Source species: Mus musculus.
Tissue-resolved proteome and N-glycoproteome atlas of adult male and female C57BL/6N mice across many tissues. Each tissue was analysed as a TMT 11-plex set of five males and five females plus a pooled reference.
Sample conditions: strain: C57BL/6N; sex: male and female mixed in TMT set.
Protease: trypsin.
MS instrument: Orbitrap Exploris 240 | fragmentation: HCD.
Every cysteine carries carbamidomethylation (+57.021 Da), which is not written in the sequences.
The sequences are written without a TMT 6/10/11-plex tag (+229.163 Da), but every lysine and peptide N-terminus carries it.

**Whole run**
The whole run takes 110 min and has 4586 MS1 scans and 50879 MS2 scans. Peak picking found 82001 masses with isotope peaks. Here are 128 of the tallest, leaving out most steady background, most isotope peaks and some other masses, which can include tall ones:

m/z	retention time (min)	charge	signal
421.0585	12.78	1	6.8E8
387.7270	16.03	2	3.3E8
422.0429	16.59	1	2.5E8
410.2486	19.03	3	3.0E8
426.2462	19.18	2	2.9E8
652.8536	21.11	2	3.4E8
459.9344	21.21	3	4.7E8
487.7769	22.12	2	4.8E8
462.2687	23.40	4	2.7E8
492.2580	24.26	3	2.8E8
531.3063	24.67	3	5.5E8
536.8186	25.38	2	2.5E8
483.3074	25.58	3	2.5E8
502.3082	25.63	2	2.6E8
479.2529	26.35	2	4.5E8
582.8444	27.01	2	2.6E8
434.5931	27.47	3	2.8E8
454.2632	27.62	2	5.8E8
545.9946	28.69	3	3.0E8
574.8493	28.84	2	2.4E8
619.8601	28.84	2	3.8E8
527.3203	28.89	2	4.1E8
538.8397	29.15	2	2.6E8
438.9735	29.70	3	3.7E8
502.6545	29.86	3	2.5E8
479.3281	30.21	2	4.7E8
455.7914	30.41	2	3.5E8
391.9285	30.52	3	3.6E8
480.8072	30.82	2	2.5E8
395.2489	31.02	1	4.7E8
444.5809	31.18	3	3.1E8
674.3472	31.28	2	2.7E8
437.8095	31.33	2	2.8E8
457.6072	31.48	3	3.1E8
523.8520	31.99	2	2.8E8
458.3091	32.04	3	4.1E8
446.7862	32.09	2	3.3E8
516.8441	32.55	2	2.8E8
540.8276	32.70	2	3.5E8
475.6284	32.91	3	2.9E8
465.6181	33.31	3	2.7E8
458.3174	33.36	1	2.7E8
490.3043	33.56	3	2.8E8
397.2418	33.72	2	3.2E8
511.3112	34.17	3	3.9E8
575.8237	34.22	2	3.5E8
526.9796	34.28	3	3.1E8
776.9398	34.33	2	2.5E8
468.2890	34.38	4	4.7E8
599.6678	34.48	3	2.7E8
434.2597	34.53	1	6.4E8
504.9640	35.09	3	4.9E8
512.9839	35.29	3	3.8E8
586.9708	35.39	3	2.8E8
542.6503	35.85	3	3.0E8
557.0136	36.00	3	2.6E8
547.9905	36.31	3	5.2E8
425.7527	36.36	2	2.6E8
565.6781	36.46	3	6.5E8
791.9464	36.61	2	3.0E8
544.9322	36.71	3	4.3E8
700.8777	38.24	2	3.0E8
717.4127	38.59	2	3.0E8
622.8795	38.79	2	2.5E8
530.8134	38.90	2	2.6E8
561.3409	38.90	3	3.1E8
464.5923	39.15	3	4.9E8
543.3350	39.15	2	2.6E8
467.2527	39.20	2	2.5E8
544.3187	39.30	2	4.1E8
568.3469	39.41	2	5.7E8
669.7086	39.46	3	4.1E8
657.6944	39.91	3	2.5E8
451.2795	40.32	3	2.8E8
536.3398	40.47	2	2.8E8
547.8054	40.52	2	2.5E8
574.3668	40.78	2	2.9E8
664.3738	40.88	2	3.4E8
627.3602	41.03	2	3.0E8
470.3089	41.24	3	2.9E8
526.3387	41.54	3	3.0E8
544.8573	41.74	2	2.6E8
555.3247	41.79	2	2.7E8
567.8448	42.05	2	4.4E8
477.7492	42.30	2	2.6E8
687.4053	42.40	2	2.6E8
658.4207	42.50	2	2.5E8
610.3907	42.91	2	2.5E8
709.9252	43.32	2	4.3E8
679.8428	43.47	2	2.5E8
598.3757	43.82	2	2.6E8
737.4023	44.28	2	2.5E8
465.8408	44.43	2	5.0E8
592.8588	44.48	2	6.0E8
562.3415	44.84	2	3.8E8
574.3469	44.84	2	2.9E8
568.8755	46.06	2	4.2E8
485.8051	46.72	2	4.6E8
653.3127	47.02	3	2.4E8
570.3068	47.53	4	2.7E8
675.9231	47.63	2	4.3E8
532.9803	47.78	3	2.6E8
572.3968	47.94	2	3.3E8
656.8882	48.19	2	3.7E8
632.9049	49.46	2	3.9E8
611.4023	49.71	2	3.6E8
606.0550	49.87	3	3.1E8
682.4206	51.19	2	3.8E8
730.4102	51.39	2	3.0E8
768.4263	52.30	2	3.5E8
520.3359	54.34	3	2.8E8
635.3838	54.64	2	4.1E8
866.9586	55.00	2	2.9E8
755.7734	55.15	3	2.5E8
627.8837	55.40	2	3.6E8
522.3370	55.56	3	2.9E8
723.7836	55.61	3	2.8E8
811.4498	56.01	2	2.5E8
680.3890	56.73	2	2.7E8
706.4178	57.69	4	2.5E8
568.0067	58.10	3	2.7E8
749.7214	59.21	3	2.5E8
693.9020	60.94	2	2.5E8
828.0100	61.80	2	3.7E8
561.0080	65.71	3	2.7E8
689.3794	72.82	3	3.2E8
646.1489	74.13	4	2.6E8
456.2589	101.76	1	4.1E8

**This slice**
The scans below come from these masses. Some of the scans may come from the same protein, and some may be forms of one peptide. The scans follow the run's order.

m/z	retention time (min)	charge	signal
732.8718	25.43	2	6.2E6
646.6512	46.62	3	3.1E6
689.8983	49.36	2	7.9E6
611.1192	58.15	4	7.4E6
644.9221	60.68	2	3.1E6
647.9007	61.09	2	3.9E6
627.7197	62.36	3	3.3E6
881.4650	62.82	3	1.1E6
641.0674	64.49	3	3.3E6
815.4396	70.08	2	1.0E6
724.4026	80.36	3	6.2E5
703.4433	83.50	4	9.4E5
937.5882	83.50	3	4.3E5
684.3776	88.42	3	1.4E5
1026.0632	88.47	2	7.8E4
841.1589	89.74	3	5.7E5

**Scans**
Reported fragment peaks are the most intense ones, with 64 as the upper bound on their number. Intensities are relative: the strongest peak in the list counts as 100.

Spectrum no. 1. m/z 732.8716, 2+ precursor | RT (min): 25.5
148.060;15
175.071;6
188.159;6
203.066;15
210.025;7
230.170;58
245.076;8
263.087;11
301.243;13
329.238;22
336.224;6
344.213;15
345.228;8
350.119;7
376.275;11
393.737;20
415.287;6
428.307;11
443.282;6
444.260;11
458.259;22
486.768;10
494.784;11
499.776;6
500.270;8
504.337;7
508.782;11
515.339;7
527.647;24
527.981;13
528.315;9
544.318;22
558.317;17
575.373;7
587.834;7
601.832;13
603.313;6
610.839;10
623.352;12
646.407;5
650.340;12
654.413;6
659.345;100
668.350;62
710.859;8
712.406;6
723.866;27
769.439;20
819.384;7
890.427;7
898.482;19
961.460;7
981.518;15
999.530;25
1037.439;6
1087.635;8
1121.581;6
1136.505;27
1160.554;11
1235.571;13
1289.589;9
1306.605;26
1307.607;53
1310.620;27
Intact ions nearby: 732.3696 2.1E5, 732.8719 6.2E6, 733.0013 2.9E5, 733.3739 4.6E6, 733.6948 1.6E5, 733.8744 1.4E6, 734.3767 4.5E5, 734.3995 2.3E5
Assignment: VVSRDETVSDE
Confidence: confident
Ions assigned: y1 (148.060), int. SD-CO (175.071), int. SD (203.066), whole tag (230.170), y2-H2O (245.076), y2 (263.087), a1 (301.243), b1 (329.238), y3 (350.119), b5^2 (393.737), b2 (428.307), b6^2 (458.259), b7-H2O^2 (499.776), b7-NH3^2 (500.270), b7^2 (508.782), b3 (515.339), b8^2 (558.317), b9^2 (601.832), b10-H2O^2 (650.340), b4-NH3 (654.413), b10^2 (659.345), precursor-H2O^2 (723.866), b5-NH3 (769.439), b6-NH3 (898.482), b7-NH3 (999.530), y9 (1037.439), y10 (1136.505)

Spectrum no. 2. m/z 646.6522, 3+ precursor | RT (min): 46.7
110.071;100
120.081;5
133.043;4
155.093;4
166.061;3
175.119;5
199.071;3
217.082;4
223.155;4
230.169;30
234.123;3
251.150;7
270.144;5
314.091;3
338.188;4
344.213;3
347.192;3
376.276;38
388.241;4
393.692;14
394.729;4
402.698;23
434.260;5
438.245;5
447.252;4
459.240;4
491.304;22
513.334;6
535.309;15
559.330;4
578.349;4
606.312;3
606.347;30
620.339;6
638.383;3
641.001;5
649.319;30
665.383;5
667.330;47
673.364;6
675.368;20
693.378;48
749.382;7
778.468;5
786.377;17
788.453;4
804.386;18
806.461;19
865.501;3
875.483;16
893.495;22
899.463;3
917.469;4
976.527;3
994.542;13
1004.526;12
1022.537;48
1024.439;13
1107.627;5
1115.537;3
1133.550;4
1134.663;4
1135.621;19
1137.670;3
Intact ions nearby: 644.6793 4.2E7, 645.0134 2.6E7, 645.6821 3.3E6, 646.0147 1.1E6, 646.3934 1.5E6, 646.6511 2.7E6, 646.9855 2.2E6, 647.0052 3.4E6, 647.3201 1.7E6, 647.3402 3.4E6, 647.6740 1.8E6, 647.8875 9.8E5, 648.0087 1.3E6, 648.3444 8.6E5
Assignment: GFWECDIQCHK
Confidence: confident
Ions assigned: imm(H) (110.071), imm(F) (120.081), imm(C(cam)) (133.043), whole tag (230.169), y1 (376.276), b2 (434.260), y2 (513.334), b3 (620.339), y3 (673.364), b4 (749.382), b6 (1024.439)

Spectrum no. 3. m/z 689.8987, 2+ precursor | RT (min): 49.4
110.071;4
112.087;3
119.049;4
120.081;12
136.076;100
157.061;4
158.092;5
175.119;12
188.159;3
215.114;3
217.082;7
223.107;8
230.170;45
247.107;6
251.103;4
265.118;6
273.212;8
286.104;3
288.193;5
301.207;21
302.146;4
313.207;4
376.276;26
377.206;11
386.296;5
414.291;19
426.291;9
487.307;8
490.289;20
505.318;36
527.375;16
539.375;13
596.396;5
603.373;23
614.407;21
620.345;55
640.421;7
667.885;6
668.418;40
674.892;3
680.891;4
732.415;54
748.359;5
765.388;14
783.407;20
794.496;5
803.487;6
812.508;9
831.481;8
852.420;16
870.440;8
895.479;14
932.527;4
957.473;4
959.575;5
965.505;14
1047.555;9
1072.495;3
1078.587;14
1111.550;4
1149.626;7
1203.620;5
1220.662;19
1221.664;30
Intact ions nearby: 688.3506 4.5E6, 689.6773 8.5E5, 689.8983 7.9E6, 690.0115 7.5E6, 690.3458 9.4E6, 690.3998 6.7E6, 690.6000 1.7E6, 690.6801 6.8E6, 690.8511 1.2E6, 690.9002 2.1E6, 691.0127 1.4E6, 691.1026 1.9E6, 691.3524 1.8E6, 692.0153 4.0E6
Assignment: ALLSPTFTSGR
Confidence: confident
Ions assigned: imm(R-NH3) (112.087), imm(F) (120.081), y1-NH3 (158.092), y1 (175.119), y2-NH3 (215.114), whole tag (230.170), a1 (273.212), b1 (301.207), y3-NH3 (302.146), a2 (386.296), b2 (414.291), b3 (527.375), b4-H2O (596.396), b4 (614.407), precursor-H2O^2 (680.891), y7-NH3 (748.359), y7 (765.388), b6-H2O (794.496), b6 (812.508), y8 (852.420), b7 (959.575), y9 (965.505), y10 (1078.587)
Another precursor seems to contribute: M(ox)LLEYTDSSYDEK (3+), giving y1 (376.276), b2 (490.289), y2 (505.318), b3 (603.373), y3 (620.345), b4 (732.415), y4 (783.407), y5 (870.440), b5 (895.479), y6 (957.473), y7 (1072.495), b7 (1111.550)

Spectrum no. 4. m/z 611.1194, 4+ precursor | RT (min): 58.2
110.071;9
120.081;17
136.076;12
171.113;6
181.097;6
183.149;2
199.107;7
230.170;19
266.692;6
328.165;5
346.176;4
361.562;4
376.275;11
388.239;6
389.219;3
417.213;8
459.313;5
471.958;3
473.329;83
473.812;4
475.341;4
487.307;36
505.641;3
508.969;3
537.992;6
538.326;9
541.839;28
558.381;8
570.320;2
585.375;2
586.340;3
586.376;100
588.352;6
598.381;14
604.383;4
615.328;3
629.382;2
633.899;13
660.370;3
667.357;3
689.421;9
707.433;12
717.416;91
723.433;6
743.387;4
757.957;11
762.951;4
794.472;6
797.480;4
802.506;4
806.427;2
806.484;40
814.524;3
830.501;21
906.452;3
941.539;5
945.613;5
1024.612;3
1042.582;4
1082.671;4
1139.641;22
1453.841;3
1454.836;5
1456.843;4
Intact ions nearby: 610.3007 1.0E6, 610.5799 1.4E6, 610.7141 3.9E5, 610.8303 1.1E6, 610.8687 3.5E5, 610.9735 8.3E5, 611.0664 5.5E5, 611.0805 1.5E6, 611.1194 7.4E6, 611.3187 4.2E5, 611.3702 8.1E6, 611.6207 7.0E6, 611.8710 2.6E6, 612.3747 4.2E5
Assignment: GTVVMIPTFALHKDPK
Confidence: confident
Ions assigned: imm(H) (110.071), imm(F) (120.081), int. PT-CO (171.113), int. PT-H2O (181.097), int. PT (199.107), whole tag (230.170), int. PTF-H2O (328.165), int. PTF (346.176), y5^3 (361.562), y1 (376.275), b2 (388.239), int. PTFA (417.213), a3 (459.313), y8^3 (471.958), y2 (473.329), b3 (487.307), y9^3 (505.641), y10^3 (537.992), y10^3 iso1 (538.326), y5^2 (541.839), a4 (558.381), b4 (586.376), y3 (588.352), y6^2 (598.381), y7^2 (633.899), int. PTFALH (667.357), a5 (689.421), y8^2 (707.433), b5 (717.416), int. LHKD (723.433), y9^2 (757.957), y10-H2O^2 (797.480), a6 (802.506), y10^2 (806.484), b6 (830.501), y4 (945.613), y5 (1082.671)
Another precursor seems to contribute: AANEAGYFNEEMAPIEVK (4+), giving y2 (475.341), y3 (604.383), b4 (615.328), b6 (743.387), y5 (814.524), b7 (906.452)

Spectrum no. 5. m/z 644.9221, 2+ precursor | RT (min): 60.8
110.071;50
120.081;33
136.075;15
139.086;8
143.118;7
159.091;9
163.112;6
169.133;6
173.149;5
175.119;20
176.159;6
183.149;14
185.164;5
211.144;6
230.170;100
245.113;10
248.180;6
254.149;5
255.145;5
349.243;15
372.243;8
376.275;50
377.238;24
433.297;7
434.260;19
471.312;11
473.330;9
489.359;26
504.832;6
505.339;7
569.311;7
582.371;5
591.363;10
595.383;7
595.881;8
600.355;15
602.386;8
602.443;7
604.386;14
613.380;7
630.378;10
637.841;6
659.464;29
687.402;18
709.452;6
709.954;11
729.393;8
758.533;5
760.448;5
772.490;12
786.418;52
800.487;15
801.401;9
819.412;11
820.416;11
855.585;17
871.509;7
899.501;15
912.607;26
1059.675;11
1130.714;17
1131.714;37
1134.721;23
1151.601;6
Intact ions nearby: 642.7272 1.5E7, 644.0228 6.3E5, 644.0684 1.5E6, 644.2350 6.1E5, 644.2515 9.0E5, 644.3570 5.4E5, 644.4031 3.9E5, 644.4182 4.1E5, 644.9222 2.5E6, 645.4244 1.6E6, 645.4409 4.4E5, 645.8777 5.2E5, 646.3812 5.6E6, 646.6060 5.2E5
Assignment: FGPVGILK
Confidence: confident
Ions assigned: imm(F) (120.081), whole tag (230.170), int. GPV (254.149), a1 (349.243), y1 (376.275), b1 (377.238), b2 (434.260), y2 (489.359), a4 (602.386), y3 (602.443), b4 (630.378), y4 (659.464), b5 (687.402), y5 (758.533), a6 (772.490), b6 (800.487), y6 (855.585), y7 (912.607)

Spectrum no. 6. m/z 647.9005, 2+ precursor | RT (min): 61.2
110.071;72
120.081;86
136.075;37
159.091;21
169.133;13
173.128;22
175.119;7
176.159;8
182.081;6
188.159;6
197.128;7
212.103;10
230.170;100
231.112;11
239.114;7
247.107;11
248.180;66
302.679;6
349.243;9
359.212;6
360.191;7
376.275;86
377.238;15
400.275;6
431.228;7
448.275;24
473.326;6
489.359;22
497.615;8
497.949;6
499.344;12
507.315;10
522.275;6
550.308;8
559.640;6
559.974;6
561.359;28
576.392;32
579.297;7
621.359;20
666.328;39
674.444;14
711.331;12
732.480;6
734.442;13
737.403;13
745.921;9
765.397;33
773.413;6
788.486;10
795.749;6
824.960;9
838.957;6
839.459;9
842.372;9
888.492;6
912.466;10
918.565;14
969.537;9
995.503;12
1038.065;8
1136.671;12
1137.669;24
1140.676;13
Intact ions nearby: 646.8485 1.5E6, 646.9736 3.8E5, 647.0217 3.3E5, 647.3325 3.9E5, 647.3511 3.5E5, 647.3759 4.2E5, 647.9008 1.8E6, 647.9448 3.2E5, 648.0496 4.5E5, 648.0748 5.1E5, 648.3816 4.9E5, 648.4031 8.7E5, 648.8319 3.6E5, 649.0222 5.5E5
Assignment: FALINMK
Confidence: confident
Ions assigned: imm(F) (120.081), whole tag (230.170), a1 (349.243), y4-NH3^2 (359.212), y1 (376.275), b1 (377.238), b2 (448.275), y2 (507.315), b3 (561.359), y3 (621.359), b4 (674.444), y4 (734.442), b5 (788.486), y6 (918.565)

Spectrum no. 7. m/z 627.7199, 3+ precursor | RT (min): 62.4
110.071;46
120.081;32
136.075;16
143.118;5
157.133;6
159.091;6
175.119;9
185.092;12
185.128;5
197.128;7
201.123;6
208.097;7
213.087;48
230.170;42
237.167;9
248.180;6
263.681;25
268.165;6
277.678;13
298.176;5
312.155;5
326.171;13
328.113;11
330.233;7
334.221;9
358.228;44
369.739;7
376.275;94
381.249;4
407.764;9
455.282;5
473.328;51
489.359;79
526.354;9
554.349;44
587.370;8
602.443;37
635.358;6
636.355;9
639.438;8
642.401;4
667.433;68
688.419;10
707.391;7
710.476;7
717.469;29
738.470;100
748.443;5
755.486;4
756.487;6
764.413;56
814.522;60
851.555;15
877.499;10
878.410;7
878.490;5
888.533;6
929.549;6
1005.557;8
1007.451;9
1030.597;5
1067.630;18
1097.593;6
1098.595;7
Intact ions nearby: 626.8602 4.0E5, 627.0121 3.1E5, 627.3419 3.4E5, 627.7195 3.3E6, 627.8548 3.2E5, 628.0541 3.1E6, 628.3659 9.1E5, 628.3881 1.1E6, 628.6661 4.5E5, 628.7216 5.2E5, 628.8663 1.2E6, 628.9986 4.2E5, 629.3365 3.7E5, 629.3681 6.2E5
Assignment: QPVLAITDPDIIK
Confidence: confident
Ions assigned: int. LA-CO (157.133), int. DP-CO (185.092), int. LA (185.128), int. PV (197.128), int. DP (213.087), whole tag (230.170), int. PDI (326.171), int. DPD (328.113), a1 (330.233), b1 (358.228), y1 (376.275), int. PVLA (381.249), y5^2 (407.764), b2 (455.282), y2 (489.359), a3 (526.354), b3 (554.349), y3 (602.443), a4 (639.438), b4 (667.433), a5 (710.476), y4 (717.469), b5 (738.470), y5 (814.522), b6 (851.555), y6 (929.549), y7 (1030.597), b8 (1067.630)

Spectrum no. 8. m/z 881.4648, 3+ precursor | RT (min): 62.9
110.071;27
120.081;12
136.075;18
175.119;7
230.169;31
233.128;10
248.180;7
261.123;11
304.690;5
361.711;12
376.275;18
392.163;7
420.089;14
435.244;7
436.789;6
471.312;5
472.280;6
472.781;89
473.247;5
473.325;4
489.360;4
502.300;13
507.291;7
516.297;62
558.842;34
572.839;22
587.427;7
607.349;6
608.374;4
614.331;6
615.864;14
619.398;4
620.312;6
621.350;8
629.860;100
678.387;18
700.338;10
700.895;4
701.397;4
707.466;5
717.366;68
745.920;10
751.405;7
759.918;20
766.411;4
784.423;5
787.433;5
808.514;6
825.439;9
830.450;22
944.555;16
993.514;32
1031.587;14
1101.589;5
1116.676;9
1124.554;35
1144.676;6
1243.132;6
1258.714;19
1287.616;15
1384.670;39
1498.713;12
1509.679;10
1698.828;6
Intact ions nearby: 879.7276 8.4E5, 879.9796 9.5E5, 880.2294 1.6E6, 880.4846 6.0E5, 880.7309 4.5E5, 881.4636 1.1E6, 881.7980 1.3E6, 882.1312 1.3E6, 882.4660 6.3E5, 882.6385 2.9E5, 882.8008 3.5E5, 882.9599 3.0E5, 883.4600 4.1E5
Assignment: KNQDSINPYMYLPFGSGPR
Confidence: confident
Ions assigned: imm(F) (120.081), imm(Y) (136.075), y1 (175.119), whole tag (230.169), int. PY-CO (233.128), int. PY (261.123), int. PYM (392.163), b4^2 (472.781), y5 (473.247), b5-H2O^2 (507.291), b5^2 (516.297), b6^2 (572.839), b1 (587.427), y6 (620.312), b7-NH3^2 (621.350), b7^2 (629.860), b8^2 (678.387), y7-NH3 (700.338), y7 (717.366), b9-NH3^2 (751.405), b9^2 (759.918), b10^2 (825.439), y8 (830.450), b4 (944.555), y9 (993.514), b5 (1031.587), a6 (1116.676), y10 (1124.554), b6 (1144.676), b7 (1258.714), y11 (1287.616), y12 (1384.670), y13 (1498.713), y15 (1698.828)

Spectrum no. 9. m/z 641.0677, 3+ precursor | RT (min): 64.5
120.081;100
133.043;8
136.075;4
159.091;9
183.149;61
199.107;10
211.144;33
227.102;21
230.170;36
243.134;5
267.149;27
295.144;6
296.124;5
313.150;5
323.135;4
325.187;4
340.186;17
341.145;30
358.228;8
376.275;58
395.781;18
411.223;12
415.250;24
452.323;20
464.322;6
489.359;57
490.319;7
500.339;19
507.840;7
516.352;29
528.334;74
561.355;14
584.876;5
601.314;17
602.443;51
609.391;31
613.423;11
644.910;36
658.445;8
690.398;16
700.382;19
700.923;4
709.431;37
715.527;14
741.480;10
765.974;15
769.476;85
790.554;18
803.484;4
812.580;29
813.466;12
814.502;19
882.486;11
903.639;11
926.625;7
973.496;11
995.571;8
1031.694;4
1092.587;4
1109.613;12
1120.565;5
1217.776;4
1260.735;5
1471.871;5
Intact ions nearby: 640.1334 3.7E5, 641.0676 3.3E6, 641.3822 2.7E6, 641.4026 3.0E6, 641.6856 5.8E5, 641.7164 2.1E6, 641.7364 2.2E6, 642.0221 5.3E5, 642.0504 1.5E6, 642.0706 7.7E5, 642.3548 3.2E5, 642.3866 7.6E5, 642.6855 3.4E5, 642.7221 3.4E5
Assignment: QGLLQPENPLLLK
Confidence: confident
Ions assigned: whole tag (230.170), int. PEN-H2O (323.135), int. NPL (325.187), int. PEN (341.145), b1 (358.228), y1 (376.275), b2 (415.250), y2 (489.359), a3 (500.339), b3 (528.334), y3 (602.443), y4 (715.527), a5 (741.480), b5 (769.476), y5 (812.580), y6 (926.625), b7 (995.571), b8-NH3 (1092.587), b8 (1109.613)

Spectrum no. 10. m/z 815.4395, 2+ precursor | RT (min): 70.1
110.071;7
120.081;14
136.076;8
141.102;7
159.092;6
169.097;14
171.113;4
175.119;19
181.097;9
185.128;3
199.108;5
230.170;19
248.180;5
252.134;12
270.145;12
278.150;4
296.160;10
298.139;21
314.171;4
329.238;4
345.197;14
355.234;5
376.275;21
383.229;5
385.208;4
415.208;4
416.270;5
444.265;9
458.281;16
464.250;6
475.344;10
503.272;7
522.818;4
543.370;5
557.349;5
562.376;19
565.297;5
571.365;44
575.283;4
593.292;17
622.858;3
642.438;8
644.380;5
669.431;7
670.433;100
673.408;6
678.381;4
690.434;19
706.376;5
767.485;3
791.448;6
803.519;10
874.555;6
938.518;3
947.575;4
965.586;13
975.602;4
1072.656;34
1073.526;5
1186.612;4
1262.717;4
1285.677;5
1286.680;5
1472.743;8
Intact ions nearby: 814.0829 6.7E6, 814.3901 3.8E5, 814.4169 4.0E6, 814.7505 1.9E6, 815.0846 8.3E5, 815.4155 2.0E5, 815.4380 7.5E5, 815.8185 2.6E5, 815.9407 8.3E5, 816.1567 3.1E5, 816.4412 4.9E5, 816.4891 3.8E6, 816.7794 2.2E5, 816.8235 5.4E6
Assignment: DVISFFTTSVER
Confidence: probable
Ions assigned: imm(F) (120.081), y1 (175.119), whole tag (230.170), b1 (345.197), a2 (416.270), b2 (444.265), b3 (557.349), b4 (644.380), b5 (791.448), b6 (938.518), y9 (1073.526), y10 (1186.612), y11 (1285.677), y11 iso1 (1286.680)

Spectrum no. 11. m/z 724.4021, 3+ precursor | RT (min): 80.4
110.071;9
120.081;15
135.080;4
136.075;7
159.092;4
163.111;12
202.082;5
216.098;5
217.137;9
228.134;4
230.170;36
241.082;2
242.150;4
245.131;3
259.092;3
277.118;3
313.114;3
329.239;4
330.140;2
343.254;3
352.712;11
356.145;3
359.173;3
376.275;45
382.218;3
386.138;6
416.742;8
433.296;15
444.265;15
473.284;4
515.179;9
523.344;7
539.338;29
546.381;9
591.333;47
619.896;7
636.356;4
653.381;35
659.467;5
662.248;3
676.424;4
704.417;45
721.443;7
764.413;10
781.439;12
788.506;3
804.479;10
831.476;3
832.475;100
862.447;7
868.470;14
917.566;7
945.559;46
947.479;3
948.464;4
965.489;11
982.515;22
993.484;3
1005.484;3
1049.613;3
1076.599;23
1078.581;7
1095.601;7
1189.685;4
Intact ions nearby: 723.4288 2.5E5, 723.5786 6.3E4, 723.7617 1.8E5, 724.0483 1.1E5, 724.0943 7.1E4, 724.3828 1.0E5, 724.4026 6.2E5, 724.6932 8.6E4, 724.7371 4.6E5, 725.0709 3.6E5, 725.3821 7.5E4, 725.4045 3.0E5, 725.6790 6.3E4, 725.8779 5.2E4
Assignment: VDFLQLMINSQNYK
Confidence: confident
Ions assigned: imm(F) (120.081), imm(Y) (136.075), int. NS (202.082), int. SQ (216.098), int. LM-CO (217.137), int. IN (228.134), whole tag (230.170), int. LQ (242.150), int. LM (245.131), b1 (329.239), int. NSQ (330.140), int. MIN (359.173), y1 (376.275), b2 (444.265), y2 (539.338), b3 (591.333), y3-NH3 (636.356), y3 (653.381), a4 (676.424), b4 (704.417), y4-NH3 (764.413), y4 (781.439), a5 (804.479), b5 (832.475), y5 (868.470), a6 (917.566), b6 (945.559), y6-NH3 (965.489), y6 (982.515), b7 (1076.599), y7-NH3 (1078.581), y7 (1095.601), b8 (1189.685)

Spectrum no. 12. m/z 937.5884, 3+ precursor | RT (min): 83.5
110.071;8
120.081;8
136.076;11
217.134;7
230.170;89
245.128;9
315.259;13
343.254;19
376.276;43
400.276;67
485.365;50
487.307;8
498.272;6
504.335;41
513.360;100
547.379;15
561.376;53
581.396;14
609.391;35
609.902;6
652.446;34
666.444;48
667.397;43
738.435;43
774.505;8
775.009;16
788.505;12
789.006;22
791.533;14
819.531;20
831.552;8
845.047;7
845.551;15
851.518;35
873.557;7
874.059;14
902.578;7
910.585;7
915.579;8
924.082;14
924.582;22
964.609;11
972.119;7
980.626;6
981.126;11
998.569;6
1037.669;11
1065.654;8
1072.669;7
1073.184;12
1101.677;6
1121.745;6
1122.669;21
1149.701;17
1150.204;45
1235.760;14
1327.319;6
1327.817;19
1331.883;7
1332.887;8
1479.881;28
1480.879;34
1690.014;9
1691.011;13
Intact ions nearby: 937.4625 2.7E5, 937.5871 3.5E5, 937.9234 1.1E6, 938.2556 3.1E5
Assignment: LGIPGPKPLPFLGTILAYQK
Confidence: confident
Ions assigned: imm(F) (120.081), imm(Y) (136.076), int. PF-CO (217.134), whole tag (230.170), int. PF (245.128), a1 (315.259), b1 (343.254), y1 (376.276), b2 (400.276), a3 (485.365), y2-NH3 (487.307), y2 (504.335), b3 (513.360), b7^2 (561.376), int. PGPK (609.391), b8^2 (609.902), b9^2 (666.444), y3 (667.397), y4 (738.435), b11^2 (788.505), b11^2 iso1 (789.006), int. PGPKPL (819.531), b12^2 (845.047), y5 (851.518), b13^2 (873.557), b13^2 iso1 (874.059), b14^2 (924.082), b14^2 iso1 (924.582), y6 (964.609), b15-NH3^2 (972.119), b15^2 (980.626), b15^2 iso1 (981.126), y7 (1065.654), b7 (1121.745), y8 (1122.669), y17^2 (1149.701), y17^2 iso1 (1150.204), y9 (1235.760), b9 (1331.883), b9 iso1 (1332.887), y11 (1479.881), y11 iso1 (1480.879), y13 (1690.014), y13 iso1 (1691.011)

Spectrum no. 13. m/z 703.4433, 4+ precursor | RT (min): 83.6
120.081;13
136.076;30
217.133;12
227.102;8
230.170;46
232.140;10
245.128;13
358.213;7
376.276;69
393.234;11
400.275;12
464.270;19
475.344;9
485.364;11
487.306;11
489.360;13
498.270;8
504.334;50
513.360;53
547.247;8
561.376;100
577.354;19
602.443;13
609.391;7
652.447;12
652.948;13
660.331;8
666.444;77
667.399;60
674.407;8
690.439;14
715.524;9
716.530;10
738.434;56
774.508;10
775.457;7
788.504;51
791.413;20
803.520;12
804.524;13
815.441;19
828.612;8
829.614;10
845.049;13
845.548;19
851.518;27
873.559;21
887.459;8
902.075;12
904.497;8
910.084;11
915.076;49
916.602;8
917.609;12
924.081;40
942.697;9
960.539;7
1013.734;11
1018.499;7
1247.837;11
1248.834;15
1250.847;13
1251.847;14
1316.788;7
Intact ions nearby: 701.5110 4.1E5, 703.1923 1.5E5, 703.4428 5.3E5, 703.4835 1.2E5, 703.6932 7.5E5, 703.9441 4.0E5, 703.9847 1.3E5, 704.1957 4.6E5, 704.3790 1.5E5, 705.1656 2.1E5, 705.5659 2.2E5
Same neutral mass as scan 12, in a different charge state and at about the same time. Recurring here: scan 12's b12^2, b13^2, b14^2, y1, y2, y3, y4 and y5.
Assignment: LGIPGPKPLPFLGTILAYQK
Confidence: confident
Ions assigned: imm(F) (120.081), imm(Y) (136.076), int. PF-CO (217.133), whole tag (230.170), int. PF (245.128), int. LPF (358.213), y1 (376.276), b2 (400.275), a3 (485.364), y2-NH3 (487.306), y2 (504.334), b3 (513.360), b7^2 (561.376), int. PGPK (609.391), b9^2 (666.444), y3 (667.399), y4 (738.434), b11^2 (788.504), b12^2 (845.049), b12^2 iso1 (845.548), y5 (851.518), b13^2 (873.559), b14-H2O^2 (915.076), b14^2 (924.081)
Another precursor seems to contribute: YAILLLLK (2+), giving b2 (464.270), y2 (489.360), b3 (577.354), y3 (602.443), b4 (690.439), y4 (715.524), b5 (803.520), y5 (828.612), b6 (916.602)

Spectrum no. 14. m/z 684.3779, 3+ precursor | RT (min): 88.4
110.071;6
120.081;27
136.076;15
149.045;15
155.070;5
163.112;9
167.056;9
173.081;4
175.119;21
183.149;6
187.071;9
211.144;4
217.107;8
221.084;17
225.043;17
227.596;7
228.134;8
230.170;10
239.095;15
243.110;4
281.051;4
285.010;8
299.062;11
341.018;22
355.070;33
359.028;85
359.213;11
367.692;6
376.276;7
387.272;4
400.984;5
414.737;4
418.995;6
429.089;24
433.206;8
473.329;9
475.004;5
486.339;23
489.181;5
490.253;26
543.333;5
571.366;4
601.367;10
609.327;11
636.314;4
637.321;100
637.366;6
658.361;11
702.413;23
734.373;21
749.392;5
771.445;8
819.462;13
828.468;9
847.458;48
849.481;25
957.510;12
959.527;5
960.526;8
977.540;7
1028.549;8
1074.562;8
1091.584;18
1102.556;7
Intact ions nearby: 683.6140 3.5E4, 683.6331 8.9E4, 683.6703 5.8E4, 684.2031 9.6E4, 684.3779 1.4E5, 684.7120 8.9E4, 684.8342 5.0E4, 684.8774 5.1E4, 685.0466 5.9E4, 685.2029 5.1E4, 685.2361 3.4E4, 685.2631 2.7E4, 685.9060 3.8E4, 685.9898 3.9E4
Assignment: EMFPIINQFTDVLVR
Confidence: confident
Ions assigned: imm(F) (120.081), y1 (175.119), int. PI-CO (183.149), int. PI (211.144), int. IN (228.134), whole tag (230.170), int. NQ (243.110), b1 (359.213), y3 (387.272), y4 (486.339), b2 (490.253), y5 (601.367), a3 (609.327), b3 (637.321), y6 (702.413), b4 (734.373), a5 (819.462), b5 (847.458), y7 (849.481), y8-H2O (959.527), y8 (977.540), y9-NH3 (1074.562), y9 (1091.584)

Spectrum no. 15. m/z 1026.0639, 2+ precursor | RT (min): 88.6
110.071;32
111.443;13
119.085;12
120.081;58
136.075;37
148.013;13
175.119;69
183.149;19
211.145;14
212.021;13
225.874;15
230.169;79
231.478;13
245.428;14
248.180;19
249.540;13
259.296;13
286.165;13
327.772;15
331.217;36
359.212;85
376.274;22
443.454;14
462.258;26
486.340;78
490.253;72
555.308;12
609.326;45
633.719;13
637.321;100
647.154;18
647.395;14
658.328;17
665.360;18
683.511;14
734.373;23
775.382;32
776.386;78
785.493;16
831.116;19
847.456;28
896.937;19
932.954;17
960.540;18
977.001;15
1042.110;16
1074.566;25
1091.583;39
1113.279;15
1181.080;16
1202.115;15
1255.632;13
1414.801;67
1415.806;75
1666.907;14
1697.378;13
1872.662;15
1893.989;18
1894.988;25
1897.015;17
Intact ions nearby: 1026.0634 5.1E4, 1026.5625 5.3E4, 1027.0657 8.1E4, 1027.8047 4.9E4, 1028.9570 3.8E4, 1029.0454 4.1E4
Same neutral mass as scan 14, at another charge and at about the same time. The peaks in common include scan 14's b1, b2, b3, b4, b5, y1, y4 and y9.
Assignment: EMFPIINQFTDVLVR
Confidence: confident
Ions assigned: imm(F) (120.081), y1 (175.119), int. PI-CO (183.149), int. PI (211.145), whole tag (230.169), a1 (331.217), b1 (359.212), a2 (462.258), y4 (486.340), b2 (490.253), a3 (609.326), b3 (637.321), b4 (734.373), b5 (847.456), b6 (960.540), y9 (1091.583), y12 (1414.801), y12 iso1 (1415.806)

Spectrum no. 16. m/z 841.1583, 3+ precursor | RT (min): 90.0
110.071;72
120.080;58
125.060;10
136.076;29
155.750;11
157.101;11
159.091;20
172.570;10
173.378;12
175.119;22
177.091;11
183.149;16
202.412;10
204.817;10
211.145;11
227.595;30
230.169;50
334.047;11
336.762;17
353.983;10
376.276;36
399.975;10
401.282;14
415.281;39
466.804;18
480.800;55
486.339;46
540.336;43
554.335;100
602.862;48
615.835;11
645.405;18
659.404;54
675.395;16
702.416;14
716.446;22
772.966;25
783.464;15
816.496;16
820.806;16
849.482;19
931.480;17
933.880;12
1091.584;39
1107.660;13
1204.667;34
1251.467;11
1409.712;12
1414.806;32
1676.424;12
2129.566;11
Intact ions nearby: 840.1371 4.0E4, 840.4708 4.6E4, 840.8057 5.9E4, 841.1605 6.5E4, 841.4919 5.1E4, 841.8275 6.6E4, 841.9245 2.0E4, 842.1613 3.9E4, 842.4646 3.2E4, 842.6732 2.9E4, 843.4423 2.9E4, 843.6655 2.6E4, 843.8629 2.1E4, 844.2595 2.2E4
Against scan 15, this peptide measures about 470.34 Da heavier. Shared peaks include that scan's y1, y4, y9 and y12. Moved by the same mass: that scan's b3 to 1107.660 (b5 here).
Assignment: LKEMFPIINQFTDVLVR
Confidence: confident
Ions assigned: imm(F) (120.080), y1 (175.119), int. PI-CO (183.149), int. PI (211.145), whole tag (230.169), b3^2 (415.281), b4^2 (480.800), y4 (486.339), b5^2 (554.335), b6^2 (602.862), b7^2 (659.404), y6 (702.416), b9^2 (772.966), y7 (849.482), y9 (1091.584), b5 (1107.660), y10 (1204.667), y12 (1414.806)

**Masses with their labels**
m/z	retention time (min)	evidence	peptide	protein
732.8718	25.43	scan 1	VVSRDETVSDE	Cyp3a13
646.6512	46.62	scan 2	GFWECDIQCHK	Cyp3a13
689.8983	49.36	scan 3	ALLSPTFTSGR	Cyp3a13
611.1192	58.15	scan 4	GTVVMIPTFALHKDPK	Cyp3a13
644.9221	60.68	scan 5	FGPVGILK	Cyp3a13
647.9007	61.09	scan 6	FALINMK	Cyp3a13
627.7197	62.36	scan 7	QPVLAITDPDIIK	Cyp3a13
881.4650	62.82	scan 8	KNQDSINPYMYLPFGSGPR	Cyp3a13
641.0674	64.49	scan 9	QGLLQPENPLLLK	Cyp3a13
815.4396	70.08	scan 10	DVISFFTTSVER	Cyp3a13
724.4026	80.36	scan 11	VDFLQLMINSQNYK	Cyp3a13
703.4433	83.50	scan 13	LGIPGPKPLPFLGTILAYQK	Cyp3a13
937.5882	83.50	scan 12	LGIPGPKPLPFLGTILAYQK	Cyp3a13
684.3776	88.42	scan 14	EMFPIINQFTDVLVR	Cyp3a13
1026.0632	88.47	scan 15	EMFPIINQFTDVLVR	Cyp3a13
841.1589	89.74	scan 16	LKEMFPIINQFTDVLVR	Cyp3a13

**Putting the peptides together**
- Scans 1, 2, 3, 4, 5, 6, 7, 8, 9, 10, 11, 12, 13, 14, 15 and 16: 14 peptides of Cytochrome P450 3A13 (Cyp3a13, Q64464). These scans cover residues 36-66, 79-91, 108-115, 131-158, 244-255, 269-282, 391-406, 422-440, 447-453 and 480-503 of its 503 residues.